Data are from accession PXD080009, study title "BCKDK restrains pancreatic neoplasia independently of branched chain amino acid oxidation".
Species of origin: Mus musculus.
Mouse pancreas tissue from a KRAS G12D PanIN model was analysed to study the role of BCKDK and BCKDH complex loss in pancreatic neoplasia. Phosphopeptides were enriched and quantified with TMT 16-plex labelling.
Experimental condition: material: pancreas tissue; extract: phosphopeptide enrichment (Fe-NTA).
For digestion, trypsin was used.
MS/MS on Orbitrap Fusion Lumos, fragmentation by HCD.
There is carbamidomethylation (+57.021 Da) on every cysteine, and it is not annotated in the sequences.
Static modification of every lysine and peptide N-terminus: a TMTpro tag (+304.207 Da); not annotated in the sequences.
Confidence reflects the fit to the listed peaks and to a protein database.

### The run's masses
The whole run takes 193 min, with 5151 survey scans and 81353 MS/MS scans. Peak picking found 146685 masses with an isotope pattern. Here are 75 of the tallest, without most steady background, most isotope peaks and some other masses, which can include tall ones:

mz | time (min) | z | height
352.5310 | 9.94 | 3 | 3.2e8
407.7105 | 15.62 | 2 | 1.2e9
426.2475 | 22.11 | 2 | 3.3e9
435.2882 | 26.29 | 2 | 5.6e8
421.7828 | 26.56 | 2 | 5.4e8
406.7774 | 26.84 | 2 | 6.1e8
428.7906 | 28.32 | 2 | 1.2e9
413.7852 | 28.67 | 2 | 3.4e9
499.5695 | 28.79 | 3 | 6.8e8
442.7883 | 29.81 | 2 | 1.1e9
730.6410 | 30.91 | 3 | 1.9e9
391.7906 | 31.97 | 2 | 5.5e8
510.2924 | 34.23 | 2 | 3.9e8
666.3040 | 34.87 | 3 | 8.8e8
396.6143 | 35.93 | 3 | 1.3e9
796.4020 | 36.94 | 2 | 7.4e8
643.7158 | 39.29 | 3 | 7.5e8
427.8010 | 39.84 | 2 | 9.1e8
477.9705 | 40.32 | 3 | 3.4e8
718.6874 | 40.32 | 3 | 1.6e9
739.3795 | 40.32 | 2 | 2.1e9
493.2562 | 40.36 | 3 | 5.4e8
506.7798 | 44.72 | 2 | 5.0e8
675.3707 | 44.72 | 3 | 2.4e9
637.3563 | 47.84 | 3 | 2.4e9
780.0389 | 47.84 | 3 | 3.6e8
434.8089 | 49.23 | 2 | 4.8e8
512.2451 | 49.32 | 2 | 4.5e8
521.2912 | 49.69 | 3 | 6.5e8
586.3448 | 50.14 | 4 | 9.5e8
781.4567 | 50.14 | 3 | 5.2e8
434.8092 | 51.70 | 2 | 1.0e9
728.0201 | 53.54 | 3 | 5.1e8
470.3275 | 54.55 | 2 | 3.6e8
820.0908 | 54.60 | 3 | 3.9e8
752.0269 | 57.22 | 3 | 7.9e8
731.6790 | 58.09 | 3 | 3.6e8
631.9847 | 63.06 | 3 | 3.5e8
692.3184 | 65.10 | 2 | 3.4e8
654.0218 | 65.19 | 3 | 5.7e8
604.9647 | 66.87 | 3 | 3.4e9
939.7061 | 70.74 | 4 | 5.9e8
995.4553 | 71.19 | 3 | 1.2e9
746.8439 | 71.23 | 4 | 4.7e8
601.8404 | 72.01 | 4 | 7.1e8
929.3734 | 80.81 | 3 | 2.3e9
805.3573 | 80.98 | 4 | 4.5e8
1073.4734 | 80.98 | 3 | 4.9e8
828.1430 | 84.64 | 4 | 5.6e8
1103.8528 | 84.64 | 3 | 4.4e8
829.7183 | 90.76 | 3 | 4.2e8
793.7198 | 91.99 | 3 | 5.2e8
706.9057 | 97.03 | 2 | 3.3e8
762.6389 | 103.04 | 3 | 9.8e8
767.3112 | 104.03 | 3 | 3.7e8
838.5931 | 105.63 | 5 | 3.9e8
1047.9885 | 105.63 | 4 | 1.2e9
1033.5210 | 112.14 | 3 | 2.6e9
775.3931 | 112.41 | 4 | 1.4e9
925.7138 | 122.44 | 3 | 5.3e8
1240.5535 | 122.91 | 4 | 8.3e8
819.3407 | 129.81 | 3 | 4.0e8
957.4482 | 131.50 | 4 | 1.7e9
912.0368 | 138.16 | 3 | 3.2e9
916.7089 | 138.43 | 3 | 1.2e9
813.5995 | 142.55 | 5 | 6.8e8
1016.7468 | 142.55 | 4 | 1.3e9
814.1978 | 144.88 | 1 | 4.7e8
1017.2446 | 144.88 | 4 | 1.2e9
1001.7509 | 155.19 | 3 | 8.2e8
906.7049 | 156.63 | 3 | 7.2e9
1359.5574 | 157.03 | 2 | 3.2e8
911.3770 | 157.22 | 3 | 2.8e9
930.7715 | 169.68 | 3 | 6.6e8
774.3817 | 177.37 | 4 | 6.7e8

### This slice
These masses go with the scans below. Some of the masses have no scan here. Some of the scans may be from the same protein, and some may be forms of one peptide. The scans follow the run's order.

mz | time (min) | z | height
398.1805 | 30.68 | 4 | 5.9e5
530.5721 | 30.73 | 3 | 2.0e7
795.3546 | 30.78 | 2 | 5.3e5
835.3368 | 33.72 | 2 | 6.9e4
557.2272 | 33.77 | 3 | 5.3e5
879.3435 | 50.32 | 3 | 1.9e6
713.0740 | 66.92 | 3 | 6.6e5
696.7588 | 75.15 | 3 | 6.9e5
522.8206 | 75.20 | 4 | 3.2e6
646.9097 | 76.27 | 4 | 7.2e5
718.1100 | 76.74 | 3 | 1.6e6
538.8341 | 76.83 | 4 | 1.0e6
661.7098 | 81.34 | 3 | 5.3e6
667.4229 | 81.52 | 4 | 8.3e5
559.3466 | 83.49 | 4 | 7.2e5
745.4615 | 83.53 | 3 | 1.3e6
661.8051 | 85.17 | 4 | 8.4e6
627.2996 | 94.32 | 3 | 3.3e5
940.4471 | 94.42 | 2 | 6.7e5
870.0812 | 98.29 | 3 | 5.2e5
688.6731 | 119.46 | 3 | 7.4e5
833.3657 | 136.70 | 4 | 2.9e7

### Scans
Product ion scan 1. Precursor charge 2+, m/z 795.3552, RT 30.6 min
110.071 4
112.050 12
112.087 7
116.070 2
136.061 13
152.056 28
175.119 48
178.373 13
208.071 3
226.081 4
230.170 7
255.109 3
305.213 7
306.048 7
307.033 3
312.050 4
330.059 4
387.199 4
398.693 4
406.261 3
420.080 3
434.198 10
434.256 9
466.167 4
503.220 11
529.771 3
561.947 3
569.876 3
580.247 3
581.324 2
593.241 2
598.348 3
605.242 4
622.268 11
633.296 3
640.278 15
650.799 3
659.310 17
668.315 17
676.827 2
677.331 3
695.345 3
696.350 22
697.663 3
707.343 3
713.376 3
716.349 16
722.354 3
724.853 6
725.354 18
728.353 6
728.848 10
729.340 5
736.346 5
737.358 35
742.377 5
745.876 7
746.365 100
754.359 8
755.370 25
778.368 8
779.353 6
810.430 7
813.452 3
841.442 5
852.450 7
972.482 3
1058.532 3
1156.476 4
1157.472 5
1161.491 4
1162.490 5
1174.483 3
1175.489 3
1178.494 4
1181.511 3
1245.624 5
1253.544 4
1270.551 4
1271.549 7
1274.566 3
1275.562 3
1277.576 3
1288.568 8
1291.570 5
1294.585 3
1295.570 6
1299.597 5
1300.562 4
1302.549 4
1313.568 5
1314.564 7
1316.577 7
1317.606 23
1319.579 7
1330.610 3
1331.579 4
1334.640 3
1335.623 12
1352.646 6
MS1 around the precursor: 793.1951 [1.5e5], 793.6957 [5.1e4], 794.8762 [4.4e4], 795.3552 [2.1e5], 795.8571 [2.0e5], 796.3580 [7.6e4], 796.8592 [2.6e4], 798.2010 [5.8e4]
Explained peaks:
175.12	y1
434.20	y4
434.26	b1
581.32	b2
696.35	b3
852.45	b4
1300.56	b8
503.22	y5-H3PO4
640.28	y6-H3PO4
398.69	y7-H3PO4^2
972.48	b5-NH3
1058.53	b6-H3PO4
529.77	b6-H3PO4^2
1317.61	b9-H3PO4
659.31	b9-H3PO4^2
406.26	a1
746.37	precursor-H3PO4^2
110.07	H immonium
112.09	R-NH3 immonium
305.21	whole tag
Top candidate: EFDRHS(ph)GSDR, 0.99

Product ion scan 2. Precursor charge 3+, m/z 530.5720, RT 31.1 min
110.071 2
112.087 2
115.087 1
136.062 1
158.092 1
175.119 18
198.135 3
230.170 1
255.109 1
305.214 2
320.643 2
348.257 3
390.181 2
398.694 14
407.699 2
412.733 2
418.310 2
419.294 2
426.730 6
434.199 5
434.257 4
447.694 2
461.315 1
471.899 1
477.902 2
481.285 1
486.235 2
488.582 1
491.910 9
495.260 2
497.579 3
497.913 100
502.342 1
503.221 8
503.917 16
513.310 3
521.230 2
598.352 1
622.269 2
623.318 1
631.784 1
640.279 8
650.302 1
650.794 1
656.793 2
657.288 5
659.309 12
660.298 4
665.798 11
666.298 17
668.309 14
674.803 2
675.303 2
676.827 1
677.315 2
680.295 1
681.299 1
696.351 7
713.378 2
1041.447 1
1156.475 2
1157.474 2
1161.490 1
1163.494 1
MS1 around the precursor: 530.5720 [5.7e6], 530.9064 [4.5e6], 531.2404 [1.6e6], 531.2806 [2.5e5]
Same neutral mass as scan 1, in a different charge state and at about the same time. The peaks in common include scan 1's b1, b3, y1 and y4.
Explained peaks:
175.12	y1
434.20	y4
434.26	b1
696.35	b3
426.73	b4^2
495.26	b5^2
158.09	y1-NH3
503.22	y5-H3PO4
640.28	y6-H3PO4
320.64	y6-H3PO4^2
398.69	y7-H3PO4^2
659.31	b9-H3PO4^2
497.91	precursor-H3PO4^3
110.07	H immonium
112.09	R-NH3 immonium
305.21	whole tag
Top candidate: EFDRHS(ph)GSDR, 0.95

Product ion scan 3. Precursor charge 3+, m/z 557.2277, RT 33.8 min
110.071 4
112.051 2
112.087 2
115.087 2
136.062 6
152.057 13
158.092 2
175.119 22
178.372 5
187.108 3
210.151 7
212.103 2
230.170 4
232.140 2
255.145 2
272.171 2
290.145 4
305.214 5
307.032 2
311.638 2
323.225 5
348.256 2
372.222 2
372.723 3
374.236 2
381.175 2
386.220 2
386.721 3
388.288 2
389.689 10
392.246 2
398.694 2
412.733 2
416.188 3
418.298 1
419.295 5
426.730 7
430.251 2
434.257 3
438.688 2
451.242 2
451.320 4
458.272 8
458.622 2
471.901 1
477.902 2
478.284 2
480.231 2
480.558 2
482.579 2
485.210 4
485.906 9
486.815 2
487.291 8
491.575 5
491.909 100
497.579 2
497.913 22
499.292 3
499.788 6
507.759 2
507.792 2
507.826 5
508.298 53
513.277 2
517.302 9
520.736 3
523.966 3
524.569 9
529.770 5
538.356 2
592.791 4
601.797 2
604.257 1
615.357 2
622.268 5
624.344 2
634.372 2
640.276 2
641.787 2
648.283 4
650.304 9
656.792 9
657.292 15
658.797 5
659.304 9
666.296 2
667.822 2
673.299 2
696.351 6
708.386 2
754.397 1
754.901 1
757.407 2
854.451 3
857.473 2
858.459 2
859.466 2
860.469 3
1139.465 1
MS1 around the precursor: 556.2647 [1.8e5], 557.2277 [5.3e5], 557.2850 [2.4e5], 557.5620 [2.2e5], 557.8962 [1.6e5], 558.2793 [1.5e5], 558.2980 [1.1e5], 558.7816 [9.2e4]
Against scan 1, this peptide measures about 79.97 Da heavier. Recurring here: scan 1's b1, b3 and y1.
Explained peaks:
175.12	y1
290.15	y2
434.26	b1
696.35	b3
426.73	b4^2
158.09	y1-NH3
416.19	y4-H3PO4
529.77	b6-H3PO4^2
524.57	precursor-H3PO4^3
110.07	H immonium
112.09	R-NH3 immonium
305.21	whole tag
Top candidate: EFDRHS(ph)GS(ph)DR, 0.90

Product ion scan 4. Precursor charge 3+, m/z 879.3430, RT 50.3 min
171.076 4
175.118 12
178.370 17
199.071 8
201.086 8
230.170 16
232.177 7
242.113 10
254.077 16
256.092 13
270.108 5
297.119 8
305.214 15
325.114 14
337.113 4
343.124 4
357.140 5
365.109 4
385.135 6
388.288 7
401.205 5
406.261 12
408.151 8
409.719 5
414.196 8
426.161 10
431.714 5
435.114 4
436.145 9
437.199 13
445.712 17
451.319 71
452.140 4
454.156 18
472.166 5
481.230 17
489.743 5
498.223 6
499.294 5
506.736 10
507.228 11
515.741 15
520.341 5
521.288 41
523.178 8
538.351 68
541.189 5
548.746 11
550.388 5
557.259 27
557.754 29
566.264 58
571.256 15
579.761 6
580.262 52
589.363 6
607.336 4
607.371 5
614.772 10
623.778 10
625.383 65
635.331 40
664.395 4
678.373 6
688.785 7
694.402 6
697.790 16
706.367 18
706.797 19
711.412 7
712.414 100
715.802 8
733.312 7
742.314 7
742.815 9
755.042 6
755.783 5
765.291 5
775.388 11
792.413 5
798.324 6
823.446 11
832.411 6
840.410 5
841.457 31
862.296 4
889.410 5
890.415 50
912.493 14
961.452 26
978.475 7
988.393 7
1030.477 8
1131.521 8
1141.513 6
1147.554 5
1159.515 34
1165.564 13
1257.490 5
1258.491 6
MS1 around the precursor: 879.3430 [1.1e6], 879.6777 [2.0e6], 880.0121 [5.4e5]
Explained peaks:
451.32	y1
538.35	y2
625.38	y3
712.41	y4
841.46	y5
912.49	y6
406.26	b1
521.29	b2
635.33	b3
706.37	b4
988.39	b6
520.34	y2-H2O
607.37	y3-H2O
694.40	y4-H2O
823.45	y5-H2O
775.39	b5-H3PO4
890.42	b6-H3PO4
961.45	b7-H3PO4
1257.49	b9-H3PO4
607.34	a3
678.37	a4
201.09	internal AE
305.21	whole tag
1258.49	b9-H3PO4 iso1
Top candidate: TDNAS(ph)DAS(ph)ES(ph)SDAESSSK, 0.45 or TDNAS(ph)DAS(ph)ESS(ph)DAESSSK, 0.30 or TDNAS(ph)DASES(ph)S(ph)DAESSSK, 0.20
The peaks do not settle the modification site.

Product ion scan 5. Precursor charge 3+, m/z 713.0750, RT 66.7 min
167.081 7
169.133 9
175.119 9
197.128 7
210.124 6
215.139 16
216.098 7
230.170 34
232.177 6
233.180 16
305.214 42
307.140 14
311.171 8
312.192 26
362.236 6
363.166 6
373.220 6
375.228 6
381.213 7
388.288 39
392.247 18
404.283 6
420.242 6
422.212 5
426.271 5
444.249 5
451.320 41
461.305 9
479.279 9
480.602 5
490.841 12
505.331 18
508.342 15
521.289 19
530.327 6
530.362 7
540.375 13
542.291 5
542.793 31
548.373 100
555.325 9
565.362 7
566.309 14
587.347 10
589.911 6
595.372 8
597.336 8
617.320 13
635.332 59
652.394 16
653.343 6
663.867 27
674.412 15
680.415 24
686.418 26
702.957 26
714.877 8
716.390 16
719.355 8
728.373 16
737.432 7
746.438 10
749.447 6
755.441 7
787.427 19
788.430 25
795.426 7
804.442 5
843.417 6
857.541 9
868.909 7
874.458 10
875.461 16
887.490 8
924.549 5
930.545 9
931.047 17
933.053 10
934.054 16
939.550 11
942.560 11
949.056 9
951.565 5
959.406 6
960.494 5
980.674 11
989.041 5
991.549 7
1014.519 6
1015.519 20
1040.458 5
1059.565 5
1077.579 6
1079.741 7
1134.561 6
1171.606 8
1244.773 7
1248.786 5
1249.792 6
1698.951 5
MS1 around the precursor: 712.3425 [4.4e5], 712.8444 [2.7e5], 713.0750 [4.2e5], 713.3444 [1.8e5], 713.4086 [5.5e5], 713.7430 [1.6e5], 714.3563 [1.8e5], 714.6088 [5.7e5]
Explained peaks:
451.32	y1
548.37	y2
980.67	y3
490.84	y3^2
1079.74	y4
540.38	y4^2
589.91	y5^2
702.96	y7^2
392.25	b1
479.28	b2
566.31	b3
959.41	b6
795.43	b9^2
530.36	y2-H2O
635.33	b4-H3PO4
960.49	b7-H3PO4
1040.46	b7-H2O
1059.57	b8-H3PO4
746.44	b9-H3PO4^2
680.42	precursor-H3PO4^3
857.54	internal PEVVK
305.21	whole tag
Top candidate: SSSS(ph)PEVVKPK, 0.98

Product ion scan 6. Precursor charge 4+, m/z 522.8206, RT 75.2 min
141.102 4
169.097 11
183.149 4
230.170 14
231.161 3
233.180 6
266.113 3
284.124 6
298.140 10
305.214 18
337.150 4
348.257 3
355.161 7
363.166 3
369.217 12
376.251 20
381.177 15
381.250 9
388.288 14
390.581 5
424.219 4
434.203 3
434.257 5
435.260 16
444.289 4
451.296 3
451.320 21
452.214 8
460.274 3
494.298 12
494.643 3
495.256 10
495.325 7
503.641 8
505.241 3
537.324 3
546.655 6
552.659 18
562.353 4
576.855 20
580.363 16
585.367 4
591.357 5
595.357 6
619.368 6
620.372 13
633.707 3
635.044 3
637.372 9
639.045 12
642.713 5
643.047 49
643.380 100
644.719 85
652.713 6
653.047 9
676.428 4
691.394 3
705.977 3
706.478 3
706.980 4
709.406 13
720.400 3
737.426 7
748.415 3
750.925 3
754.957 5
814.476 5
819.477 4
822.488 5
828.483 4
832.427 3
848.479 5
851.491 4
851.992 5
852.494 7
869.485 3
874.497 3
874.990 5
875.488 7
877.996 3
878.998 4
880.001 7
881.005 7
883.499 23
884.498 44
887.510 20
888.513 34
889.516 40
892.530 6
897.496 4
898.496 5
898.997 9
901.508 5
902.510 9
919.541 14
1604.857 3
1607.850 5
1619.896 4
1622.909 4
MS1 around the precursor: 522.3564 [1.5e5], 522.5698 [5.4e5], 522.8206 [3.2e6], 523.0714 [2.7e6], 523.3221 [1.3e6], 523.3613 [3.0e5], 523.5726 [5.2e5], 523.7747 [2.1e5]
Explained peaks:
451.32	y1
580.36	y2
709.41	y3
822.49	y4
919.54	y5
460.27	y5^2
676.43	y6^2
494.30	y7^3
814.48	y8^2
231.16	b1^2
737.43	b3
369.22	b3^2
585.37	b4^2
390.58	b4^3
754.96	b7^2
503.64	b7^3
819.48	b8^2
546.66	b8^3
562.35	y2-H2O
691.39	y3-H2O
902.51	y5-NH3
591.36	b2-NH3
720.40	b3-NH3
576.86	b4-NH3^2
305.21	whole tag
Top candidate: RFEKPLEEK, 0.99

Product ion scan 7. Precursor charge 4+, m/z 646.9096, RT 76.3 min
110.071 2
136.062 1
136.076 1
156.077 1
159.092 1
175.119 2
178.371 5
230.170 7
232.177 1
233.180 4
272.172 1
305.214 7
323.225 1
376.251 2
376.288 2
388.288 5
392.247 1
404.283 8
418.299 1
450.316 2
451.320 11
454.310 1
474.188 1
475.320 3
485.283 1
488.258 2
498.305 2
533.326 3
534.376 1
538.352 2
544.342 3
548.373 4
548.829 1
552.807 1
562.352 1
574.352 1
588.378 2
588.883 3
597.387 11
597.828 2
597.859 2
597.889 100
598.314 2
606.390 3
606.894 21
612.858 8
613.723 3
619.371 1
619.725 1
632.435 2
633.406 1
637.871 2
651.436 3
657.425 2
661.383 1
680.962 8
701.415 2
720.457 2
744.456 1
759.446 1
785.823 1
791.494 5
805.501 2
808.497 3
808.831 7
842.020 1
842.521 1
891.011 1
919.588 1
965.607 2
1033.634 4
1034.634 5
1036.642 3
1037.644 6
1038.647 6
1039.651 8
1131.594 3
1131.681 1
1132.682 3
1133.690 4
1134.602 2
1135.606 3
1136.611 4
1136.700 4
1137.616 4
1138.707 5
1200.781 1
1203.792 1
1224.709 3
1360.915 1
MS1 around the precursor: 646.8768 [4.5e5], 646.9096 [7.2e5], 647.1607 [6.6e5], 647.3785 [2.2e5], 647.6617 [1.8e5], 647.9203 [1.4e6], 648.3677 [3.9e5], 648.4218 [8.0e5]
Explained peaks:
451.32	y1
534.38	y4^2
632.44	y6^2
1360.92	y7
680.96	y7^2
454.31	y7^3
498.31	b3^2
548.83	b4^2
1224.71	b5
612.86	b5^2
661.38	b6^2
759.45	b8^2
305.21	whole tag
Top candidate: KEETQPPVALKK, 0.90

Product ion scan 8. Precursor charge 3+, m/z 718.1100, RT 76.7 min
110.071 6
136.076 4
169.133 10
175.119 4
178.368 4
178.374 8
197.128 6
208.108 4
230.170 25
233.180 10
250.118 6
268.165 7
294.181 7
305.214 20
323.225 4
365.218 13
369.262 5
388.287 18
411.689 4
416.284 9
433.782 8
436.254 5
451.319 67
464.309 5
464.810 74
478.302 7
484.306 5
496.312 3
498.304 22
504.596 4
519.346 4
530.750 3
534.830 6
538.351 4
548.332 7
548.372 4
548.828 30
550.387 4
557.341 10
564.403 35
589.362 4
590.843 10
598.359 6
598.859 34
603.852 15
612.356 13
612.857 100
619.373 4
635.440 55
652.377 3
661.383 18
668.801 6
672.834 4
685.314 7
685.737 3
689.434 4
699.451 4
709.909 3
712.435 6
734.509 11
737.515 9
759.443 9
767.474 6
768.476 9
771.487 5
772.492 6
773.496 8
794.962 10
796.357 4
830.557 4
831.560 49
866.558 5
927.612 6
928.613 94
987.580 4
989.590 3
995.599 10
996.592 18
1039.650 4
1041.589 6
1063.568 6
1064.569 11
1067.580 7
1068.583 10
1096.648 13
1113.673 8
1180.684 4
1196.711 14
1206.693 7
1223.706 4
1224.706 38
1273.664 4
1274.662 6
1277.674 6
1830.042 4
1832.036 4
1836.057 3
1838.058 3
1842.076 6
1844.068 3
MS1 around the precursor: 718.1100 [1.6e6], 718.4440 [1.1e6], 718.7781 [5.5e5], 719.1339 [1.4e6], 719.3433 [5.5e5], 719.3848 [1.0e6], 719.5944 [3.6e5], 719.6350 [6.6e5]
Compared with scan 7, the neutral mass is about 432.30 Da lighter. The peaks in common include that scan's b3^2, b4^2, b5, b5^2, b6^2, b8^2 and y1. Moved by the same mass, divided by the ion's charge: that scan's y6^2 to 416.28 (y5^2 here), y7 to 928.61 (y6 here), y7^2 to 464.81 (y6^2 here).
Explained peaks:
451.32	y1
564.40	y2
635.44	y3
734.51	y4
831.56	y5
416.28	y5^2
928.61	y6
464.81	y6^2
737.52	b1
369.26	b1^2
866.56	b2
433.78	b2^2
995.60	b3
498.30	b3^2
1096.65	b4
548.83	b4^2
1224.71	b5
612.86	b5^2
661.38	b6^2
709.91	b7^2
759.44	b8^2
794.96	b9^2
1039.65	y7-NH3
1206.69	b5-H2O
603.85	b5-H2O^2
652.38	b6-H2O^2
1196.71	a5
712.44	precursor-NH3^3
169.13	internal PV-CO
197.13	internal PV
268.17	internal PVA
294.18	internal PPV
365.22	internal PPVA
478.30	internal PPVAL
305.21	whole tag
Top candidate: KEETQPPVALK, 0.99

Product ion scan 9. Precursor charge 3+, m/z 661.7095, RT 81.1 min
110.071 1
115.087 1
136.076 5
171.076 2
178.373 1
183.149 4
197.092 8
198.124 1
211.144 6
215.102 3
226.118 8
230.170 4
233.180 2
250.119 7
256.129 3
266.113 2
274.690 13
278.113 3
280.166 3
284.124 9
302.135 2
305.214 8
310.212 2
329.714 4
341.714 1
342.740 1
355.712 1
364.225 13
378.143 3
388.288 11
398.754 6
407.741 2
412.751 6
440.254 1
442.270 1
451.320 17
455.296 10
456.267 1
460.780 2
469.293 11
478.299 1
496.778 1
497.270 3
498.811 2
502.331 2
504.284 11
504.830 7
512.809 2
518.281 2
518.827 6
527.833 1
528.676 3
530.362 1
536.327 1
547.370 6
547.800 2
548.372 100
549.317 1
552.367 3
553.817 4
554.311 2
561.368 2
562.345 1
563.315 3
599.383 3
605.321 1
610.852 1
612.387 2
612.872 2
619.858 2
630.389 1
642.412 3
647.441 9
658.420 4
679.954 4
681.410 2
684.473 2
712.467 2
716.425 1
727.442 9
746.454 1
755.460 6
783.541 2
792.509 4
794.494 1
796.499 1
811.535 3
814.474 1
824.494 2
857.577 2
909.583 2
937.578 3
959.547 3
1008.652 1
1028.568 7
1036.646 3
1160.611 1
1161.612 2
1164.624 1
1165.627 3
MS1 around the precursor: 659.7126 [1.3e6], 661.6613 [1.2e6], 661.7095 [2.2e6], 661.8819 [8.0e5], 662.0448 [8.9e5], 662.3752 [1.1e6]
Explained peaks:
451.32	y1
442.27	b1
727.44	b4
364.23	b4^2
824.49	b5
412.75	b5^2
937.58	b6
469.29	b6^2
512.81	b7^2
562.35	b8^2
796.50	a5
909.58	a6
110.07	H immonium
305.21	whole tag
Top candidate: HAITPISVS(ph)LEK, 0.80 or HAITPIS(ph)VSLEK, 0.10
The peaks do not settle the modification site.

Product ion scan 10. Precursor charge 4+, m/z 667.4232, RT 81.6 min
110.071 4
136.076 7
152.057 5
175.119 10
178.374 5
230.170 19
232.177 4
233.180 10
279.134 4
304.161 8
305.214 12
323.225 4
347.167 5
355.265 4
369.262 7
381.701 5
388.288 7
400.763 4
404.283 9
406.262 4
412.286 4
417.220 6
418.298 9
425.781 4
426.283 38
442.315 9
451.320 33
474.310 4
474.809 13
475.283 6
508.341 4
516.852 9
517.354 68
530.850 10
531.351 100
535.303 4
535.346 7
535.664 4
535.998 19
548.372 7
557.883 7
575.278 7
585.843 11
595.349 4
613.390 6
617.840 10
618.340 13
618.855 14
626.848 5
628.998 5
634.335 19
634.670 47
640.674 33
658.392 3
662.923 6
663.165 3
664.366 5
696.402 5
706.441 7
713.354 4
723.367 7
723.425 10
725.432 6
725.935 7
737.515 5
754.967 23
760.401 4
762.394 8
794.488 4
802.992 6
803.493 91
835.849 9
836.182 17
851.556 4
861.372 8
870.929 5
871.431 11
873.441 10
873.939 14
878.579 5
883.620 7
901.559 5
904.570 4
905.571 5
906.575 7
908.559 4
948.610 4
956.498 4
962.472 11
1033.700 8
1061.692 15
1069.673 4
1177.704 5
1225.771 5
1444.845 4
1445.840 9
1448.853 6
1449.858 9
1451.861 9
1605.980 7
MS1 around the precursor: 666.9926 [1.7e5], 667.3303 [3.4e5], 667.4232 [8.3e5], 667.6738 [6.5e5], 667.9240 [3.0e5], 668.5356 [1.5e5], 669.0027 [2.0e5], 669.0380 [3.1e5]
Explained peaks:
451.32	y1
883.62	y2
442.32	y2^2
535.35	y4^2
1225.77	y6
613.39	y6^2
662.92	y7^2
706.44	y8^2
754.97	y9^2
1605.98	y10
803.49	y10^2
536.00	y10^3
908.56	y12^2
737.52	b1
369.26	b1^2
851.56	b2
426.28	b2^2
948.61	b3
474.81	b3^2
1061.69	b4
531.35	b4^2
794.49	y10-H2O^2
1033.70	a4
663.17	precursor-NH3^4
305.21	whole tag
Top candidate: KNPLPPSVGVADKK, 0.99

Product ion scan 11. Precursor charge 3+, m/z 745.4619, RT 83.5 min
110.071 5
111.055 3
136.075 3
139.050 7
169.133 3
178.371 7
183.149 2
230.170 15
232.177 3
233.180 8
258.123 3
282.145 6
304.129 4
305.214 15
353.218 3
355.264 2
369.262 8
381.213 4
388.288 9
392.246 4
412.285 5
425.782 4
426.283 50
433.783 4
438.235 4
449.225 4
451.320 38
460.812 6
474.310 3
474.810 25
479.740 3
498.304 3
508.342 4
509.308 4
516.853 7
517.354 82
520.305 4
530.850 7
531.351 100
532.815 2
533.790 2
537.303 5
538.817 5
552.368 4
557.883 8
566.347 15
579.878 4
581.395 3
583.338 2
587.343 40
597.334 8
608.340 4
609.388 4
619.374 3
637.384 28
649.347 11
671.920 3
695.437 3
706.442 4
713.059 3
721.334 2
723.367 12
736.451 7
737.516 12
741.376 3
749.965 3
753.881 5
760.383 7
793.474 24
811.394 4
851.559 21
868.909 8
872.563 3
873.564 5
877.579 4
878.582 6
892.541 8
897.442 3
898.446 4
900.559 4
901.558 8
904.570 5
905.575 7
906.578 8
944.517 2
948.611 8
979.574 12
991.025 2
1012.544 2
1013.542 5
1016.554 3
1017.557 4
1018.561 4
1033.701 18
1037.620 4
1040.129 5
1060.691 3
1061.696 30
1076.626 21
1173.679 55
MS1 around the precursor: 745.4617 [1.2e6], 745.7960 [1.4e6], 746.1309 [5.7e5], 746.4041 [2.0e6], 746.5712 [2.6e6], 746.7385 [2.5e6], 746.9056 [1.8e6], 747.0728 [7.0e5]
Against scan 10, this peptide measures about 432.30 Da lighter. Recurring here: that scan's b1^2, b2, b2^2, b3, b3^2, b4, b4^2 and y1. Moved by the same mass, divided by the ion's charge: that scan's y6 to 793.47 (y5 here), y9^2 to 538.82 (y8^2 here), y10 to 1173.68 (y9 here), y10^2 to 587.34 (y9^2 here).
Explained peaks:
451.32	y1
566.35	y2
637.38	y3
736.45	y4
793.47	y5
892.54	y6
979.57	y7
1076.63	y8
538.82	y8^2
1173.68	y9
587.34	y9^2
737.52	b1
369.26	b1^2
851.56	b2
426.28	b2^2
948.61	b3
474.81	b3^2
1061.70	b4
531.35	b4^2
579.88	b5^2
671.92	b7^2
749.97	b9^2
619.37	y3-H2O
1033.70	a4
282.15	internal PPS
381.21	internal PPSV
438.24	internal PPSVG
537.30	internal PPSVGV
305.21	whole tag
Top candidate: KNPLPPSVGVADK, 0.99

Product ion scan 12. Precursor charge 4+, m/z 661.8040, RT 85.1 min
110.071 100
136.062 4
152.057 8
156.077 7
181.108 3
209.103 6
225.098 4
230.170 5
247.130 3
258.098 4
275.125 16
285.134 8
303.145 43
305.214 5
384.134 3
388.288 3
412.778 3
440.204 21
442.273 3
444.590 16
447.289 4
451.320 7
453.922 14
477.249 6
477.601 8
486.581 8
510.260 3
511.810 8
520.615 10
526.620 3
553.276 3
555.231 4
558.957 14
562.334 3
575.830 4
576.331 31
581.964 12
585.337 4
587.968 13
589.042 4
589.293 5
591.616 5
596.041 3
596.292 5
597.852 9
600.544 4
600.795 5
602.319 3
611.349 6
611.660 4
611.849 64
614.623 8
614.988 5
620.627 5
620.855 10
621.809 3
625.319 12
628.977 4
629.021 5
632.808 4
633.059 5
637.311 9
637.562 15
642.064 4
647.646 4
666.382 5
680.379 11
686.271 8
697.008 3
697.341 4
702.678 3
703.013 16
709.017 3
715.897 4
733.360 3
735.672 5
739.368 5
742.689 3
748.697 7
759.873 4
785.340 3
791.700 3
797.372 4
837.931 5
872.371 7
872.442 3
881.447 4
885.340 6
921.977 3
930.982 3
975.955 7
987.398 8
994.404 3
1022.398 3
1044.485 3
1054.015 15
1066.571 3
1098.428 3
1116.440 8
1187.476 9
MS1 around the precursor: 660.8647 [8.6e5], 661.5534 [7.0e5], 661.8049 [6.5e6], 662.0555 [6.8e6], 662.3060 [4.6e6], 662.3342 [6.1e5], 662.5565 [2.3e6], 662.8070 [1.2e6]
Explained peaks:
303.15	y2
440.20	y3
555.23	y4
686.27	y5
785.34	y6
872.37	y7
987.40	y8
1116.44	y9
1187.48	y10
412.78	b2^2
625.32	b5^2
486.58	b7^3
510.26	b8^3
553.28	b9^3
591.62	b10^3
620.63	b11^3
735.67	b14^3
285.13	y2-H2O
1098.43	y9-H2O
447.29	b3-H3PO4^2
511.81	b4-H3PO4^2
576.33	b5-H3PO4^2
611.85	b6-H3PO4^2
680.38	b7-H3PO4^2
715.90	b8-H3PO4^2
837.93	b10-H3PO4^2
881.45	b11-H3PO4^2
930.98	b12-H3PO4^2
1054.02	b14-H3PO4^2
637.31	precursor-H3PO4^4
181.11	internal AH-CO
209.10	internal AH
247.13	internal HH-CO
275.13	internal HH
384.13	internal MDH
110.07	H immonium
305.21	whole tag
637.56	precursor-H3PO4^4 iso1
Top candidate: SKS(ph)EEAHAEDSVMDHHF, 0.80 or S(ph)KSEEAHAEDSVMDHHF, 0.20
The peaks do not settle the modification site.

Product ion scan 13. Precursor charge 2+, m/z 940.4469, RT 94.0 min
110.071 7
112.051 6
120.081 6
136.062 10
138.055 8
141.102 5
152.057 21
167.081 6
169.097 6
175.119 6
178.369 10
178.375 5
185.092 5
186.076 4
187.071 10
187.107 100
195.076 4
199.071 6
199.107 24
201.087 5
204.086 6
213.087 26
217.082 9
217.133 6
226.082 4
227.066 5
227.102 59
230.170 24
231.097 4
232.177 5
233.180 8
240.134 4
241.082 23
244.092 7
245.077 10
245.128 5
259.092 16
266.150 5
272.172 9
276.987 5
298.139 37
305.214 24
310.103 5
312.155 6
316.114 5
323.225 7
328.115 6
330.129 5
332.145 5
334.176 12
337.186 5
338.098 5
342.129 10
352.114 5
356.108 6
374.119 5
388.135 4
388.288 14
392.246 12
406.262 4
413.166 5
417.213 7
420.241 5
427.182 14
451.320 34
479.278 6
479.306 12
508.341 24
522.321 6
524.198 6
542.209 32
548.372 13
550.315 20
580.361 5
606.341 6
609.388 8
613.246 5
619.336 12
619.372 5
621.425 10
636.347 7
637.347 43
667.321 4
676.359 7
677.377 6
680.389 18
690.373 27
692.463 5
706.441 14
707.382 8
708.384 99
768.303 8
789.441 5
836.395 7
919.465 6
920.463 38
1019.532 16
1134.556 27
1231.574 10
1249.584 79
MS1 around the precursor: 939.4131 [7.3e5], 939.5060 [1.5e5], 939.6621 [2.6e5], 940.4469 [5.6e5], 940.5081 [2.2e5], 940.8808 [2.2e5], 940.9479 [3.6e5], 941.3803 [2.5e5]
Explained peaks:
187.11	y2
334.18	y3
392.25	b1
479.28	b2
550.32	b3
637.35	b4
708.38	b5
920.46	b7
1019.53	b8
1134.56	b9
1249.58	b10
169.10	y2-H2O
619.34	b4-H2O
690.37	b5-H2O
1231.57	b10-H2O
522.32	a3
680.39	a5
298.14	internal PEA
312.16	internal PDV
328.12	internal DDP
330.13	internal DVD
342.13	internal DPE
413.17	internal DPEA
427.18	internal PDVD
542.21	internal PDVDD
120.08	F immonium
305.21	whole tag
Top candidate: SSASAPDVDDPEAFPA, 0.99

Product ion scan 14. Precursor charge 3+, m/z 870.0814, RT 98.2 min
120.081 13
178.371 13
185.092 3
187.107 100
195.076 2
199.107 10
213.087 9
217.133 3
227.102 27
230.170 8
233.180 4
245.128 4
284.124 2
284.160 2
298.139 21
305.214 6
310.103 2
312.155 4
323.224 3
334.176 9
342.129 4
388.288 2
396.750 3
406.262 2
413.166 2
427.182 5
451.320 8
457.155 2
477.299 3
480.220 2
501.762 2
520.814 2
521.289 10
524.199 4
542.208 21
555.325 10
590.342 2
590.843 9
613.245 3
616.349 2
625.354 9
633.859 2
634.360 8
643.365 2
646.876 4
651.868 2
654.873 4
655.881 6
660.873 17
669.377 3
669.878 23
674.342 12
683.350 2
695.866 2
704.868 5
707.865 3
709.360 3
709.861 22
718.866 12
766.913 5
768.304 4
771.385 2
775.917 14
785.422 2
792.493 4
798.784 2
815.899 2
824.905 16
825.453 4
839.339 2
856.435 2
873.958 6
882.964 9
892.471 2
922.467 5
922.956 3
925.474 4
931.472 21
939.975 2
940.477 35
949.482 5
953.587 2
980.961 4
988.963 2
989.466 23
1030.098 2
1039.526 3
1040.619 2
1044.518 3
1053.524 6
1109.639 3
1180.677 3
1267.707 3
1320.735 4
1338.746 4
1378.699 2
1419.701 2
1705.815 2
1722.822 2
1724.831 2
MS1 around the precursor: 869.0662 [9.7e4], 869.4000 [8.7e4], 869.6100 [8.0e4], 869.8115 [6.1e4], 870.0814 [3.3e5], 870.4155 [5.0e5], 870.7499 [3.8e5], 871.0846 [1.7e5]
Explained peaks:
187.11	y2
334.18	y3
406.26	b1
521.29	b2
953.59	b3
477.30	b3^2
1040.62	b4
520.81	b4^2
683.35	b7^2
718.87	b8^2
824.91	b10^2
989.47	b13^2
1109.64	b5-H3PO4
555.33	b5-H3PO4^2
1180.68	b6-H3PO4
590.84	b6-H3PO4^2
1267.71	b7-H3PO4
634.36	b7-H3PO4^2
674.34	b7-H2O^2
1338.75	b8-H3PO4
1419.70	b8-NH3
669.88	b8-H3PO4^2
709.86	b8-H2O^2
775.92	b10-H3PO4^2
815.90	b10-H2O^2
825.45	b11-H3PO4^2
882.96	b12-H3PO4^2
922.96	b12-H2O^2
940.48	b13-H3PO4^2
980.96	b13-NH3^2
1053.52	b15-H3PO4^2
185.09	internal PD-CO
199.11	internal PE-CO
213.09	internal PD
217.13	internal FP-CO
227.10	internal PE
245.13	internal FP
284.12	internal APD
298.14	internal PEA
312.16	internal PDV
342.13	internal DPE
413.17	internal DPEA
427.18	internal PDVD
457.16	internal DDPE
542.21	internal PDVDD
120.08	F immonium
305.21	whole tag
Top candidate: TDKSS(ph)ASAPDVDDPEAFPA, 0.98

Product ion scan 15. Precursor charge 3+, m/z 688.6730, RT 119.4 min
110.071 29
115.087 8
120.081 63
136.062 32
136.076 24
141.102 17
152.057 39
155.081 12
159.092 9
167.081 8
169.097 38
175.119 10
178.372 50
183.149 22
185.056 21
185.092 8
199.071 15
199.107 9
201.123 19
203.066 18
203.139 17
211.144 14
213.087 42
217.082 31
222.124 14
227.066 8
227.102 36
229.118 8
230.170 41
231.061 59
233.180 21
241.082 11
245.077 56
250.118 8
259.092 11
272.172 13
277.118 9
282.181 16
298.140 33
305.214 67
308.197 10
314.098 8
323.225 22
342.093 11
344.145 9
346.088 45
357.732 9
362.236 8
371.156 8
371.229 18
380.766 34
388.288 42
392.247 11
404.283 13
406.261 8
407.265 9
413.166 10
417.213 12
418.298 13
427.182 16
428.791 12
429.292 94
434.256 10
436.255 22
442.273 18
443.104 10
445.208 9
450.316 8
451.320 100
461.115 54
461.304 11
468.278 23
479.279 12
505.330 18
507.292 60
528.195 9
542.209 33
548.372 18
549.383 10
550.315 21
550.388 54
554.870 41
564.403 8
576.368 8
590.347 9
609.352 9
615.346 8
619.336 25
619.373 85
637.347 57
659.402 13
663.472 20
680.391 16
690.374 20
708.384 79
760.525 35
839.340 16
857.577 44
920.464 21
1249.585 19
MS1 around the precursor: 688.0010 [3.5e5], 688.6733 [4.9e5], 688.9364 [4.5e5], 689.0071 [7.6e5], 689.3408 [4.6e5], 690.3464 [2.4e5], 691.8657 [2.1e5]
Against scan 13, this peptide measures about 184.12 Da heavier. Shared peaks include that scan's b1, b2, b3, b4, b5, b7 and b10. Moved by the same mass: that scan's y2 to 371.23 (y4 here).
Explained peaks:
203.14	y2
371.23	y4
392.25	b1
479.28	b2
550.32	b3
637.35	b4
708.38	b5
920.46	b7
1249.59	b10
619.34	b4-H2O
690.37	b5-H2O
609.35	a4
680.39	a5
120.08	F immonium
305.21	whole tag
Top candidate: SSASAPDVDDPEAFPALA, 0.90

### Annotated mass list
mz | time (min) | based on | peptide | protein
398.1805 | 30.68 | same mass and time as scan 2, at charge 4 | EFDRHS(ph)GSDR | Serbp1
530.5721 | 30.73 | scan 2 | EFDRHS(ph)GSDR | Serbp1
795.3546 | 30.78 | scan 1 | EFDRHS(ph)GSDR | Serbp1
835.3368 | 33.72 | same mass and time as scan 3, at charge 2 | EFDRHS(ph)GS(ph)DR | Serbp1
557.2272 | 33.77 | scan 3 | EFDRHS(ph)GS(ph)DR | Serbp1
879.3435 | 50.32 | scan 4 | TDNAS(ph)DAS(ph)ES(ph)SDAESSSK (site uncertain) | Jmjd1c
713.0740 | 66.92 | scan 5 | SSSS(ph)PEVVKPK | Jmjd1c
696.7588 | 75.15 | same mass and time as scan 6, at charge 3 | RFEKPLEEK | Serbp1
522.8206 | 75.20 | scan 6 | RFEKPLEEK | Serbp1
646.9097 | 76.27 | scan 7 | KEETQPPVALKK | Serbp1
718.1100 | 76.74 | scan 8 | KEETQPPVALK | Serbp1
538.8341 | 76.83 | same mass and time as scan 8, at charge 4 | KEETQPPVALK | Serbp1
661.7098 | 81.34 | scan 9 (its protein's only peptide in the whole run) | HAITPISVS(ph)LEK (site uncertain) | Muc16 (rests on one peptide)
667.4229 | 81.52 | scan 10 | KNPLPPSVGVADKK | Serbp1
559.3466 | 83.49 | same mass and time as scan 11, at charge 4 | KNPLPPSVGVADK | Serbp1
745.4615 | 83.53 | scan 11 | KNPLPPSVGVADK | Serbp1
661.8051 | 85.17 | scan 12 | SKS(ph)EEAHAEDSVMDHHF (site uncertain) | Serbp1
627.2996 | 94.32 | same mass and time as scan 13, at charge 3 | SSASAPDVDDPEAFPA | Serbp1
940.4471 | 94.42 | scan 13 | SSASAPDVDDPEAFPA | Serbp1
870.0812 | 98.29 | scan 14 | TDKSS(ph)ASAPDVDDPEAFPA | Serbp1
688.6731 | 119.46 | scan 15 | SSASAPDVDDPEAFPALA | Serbp1
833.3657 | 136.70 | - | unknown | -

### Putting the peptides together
- Scans 1, 2, 3, 6, 7, 8, 10, 11, 12, 13, 14 and 15: 10 peptides of SERPINE1 mRNA-binding protein 1 (Serbp1, Q9CY58). These scans cover residues 79-103, 137-145, 192-201, 327-343 and 387-407 of its 407 residues.
- Scans 4 and 5: 2 peptides of Probable JmjC domain-containing histone demethylation protein 2C (Jmjd1c, Q69ZK6). These scans cover residues 187-204 and 457-467 of its 2350 residues.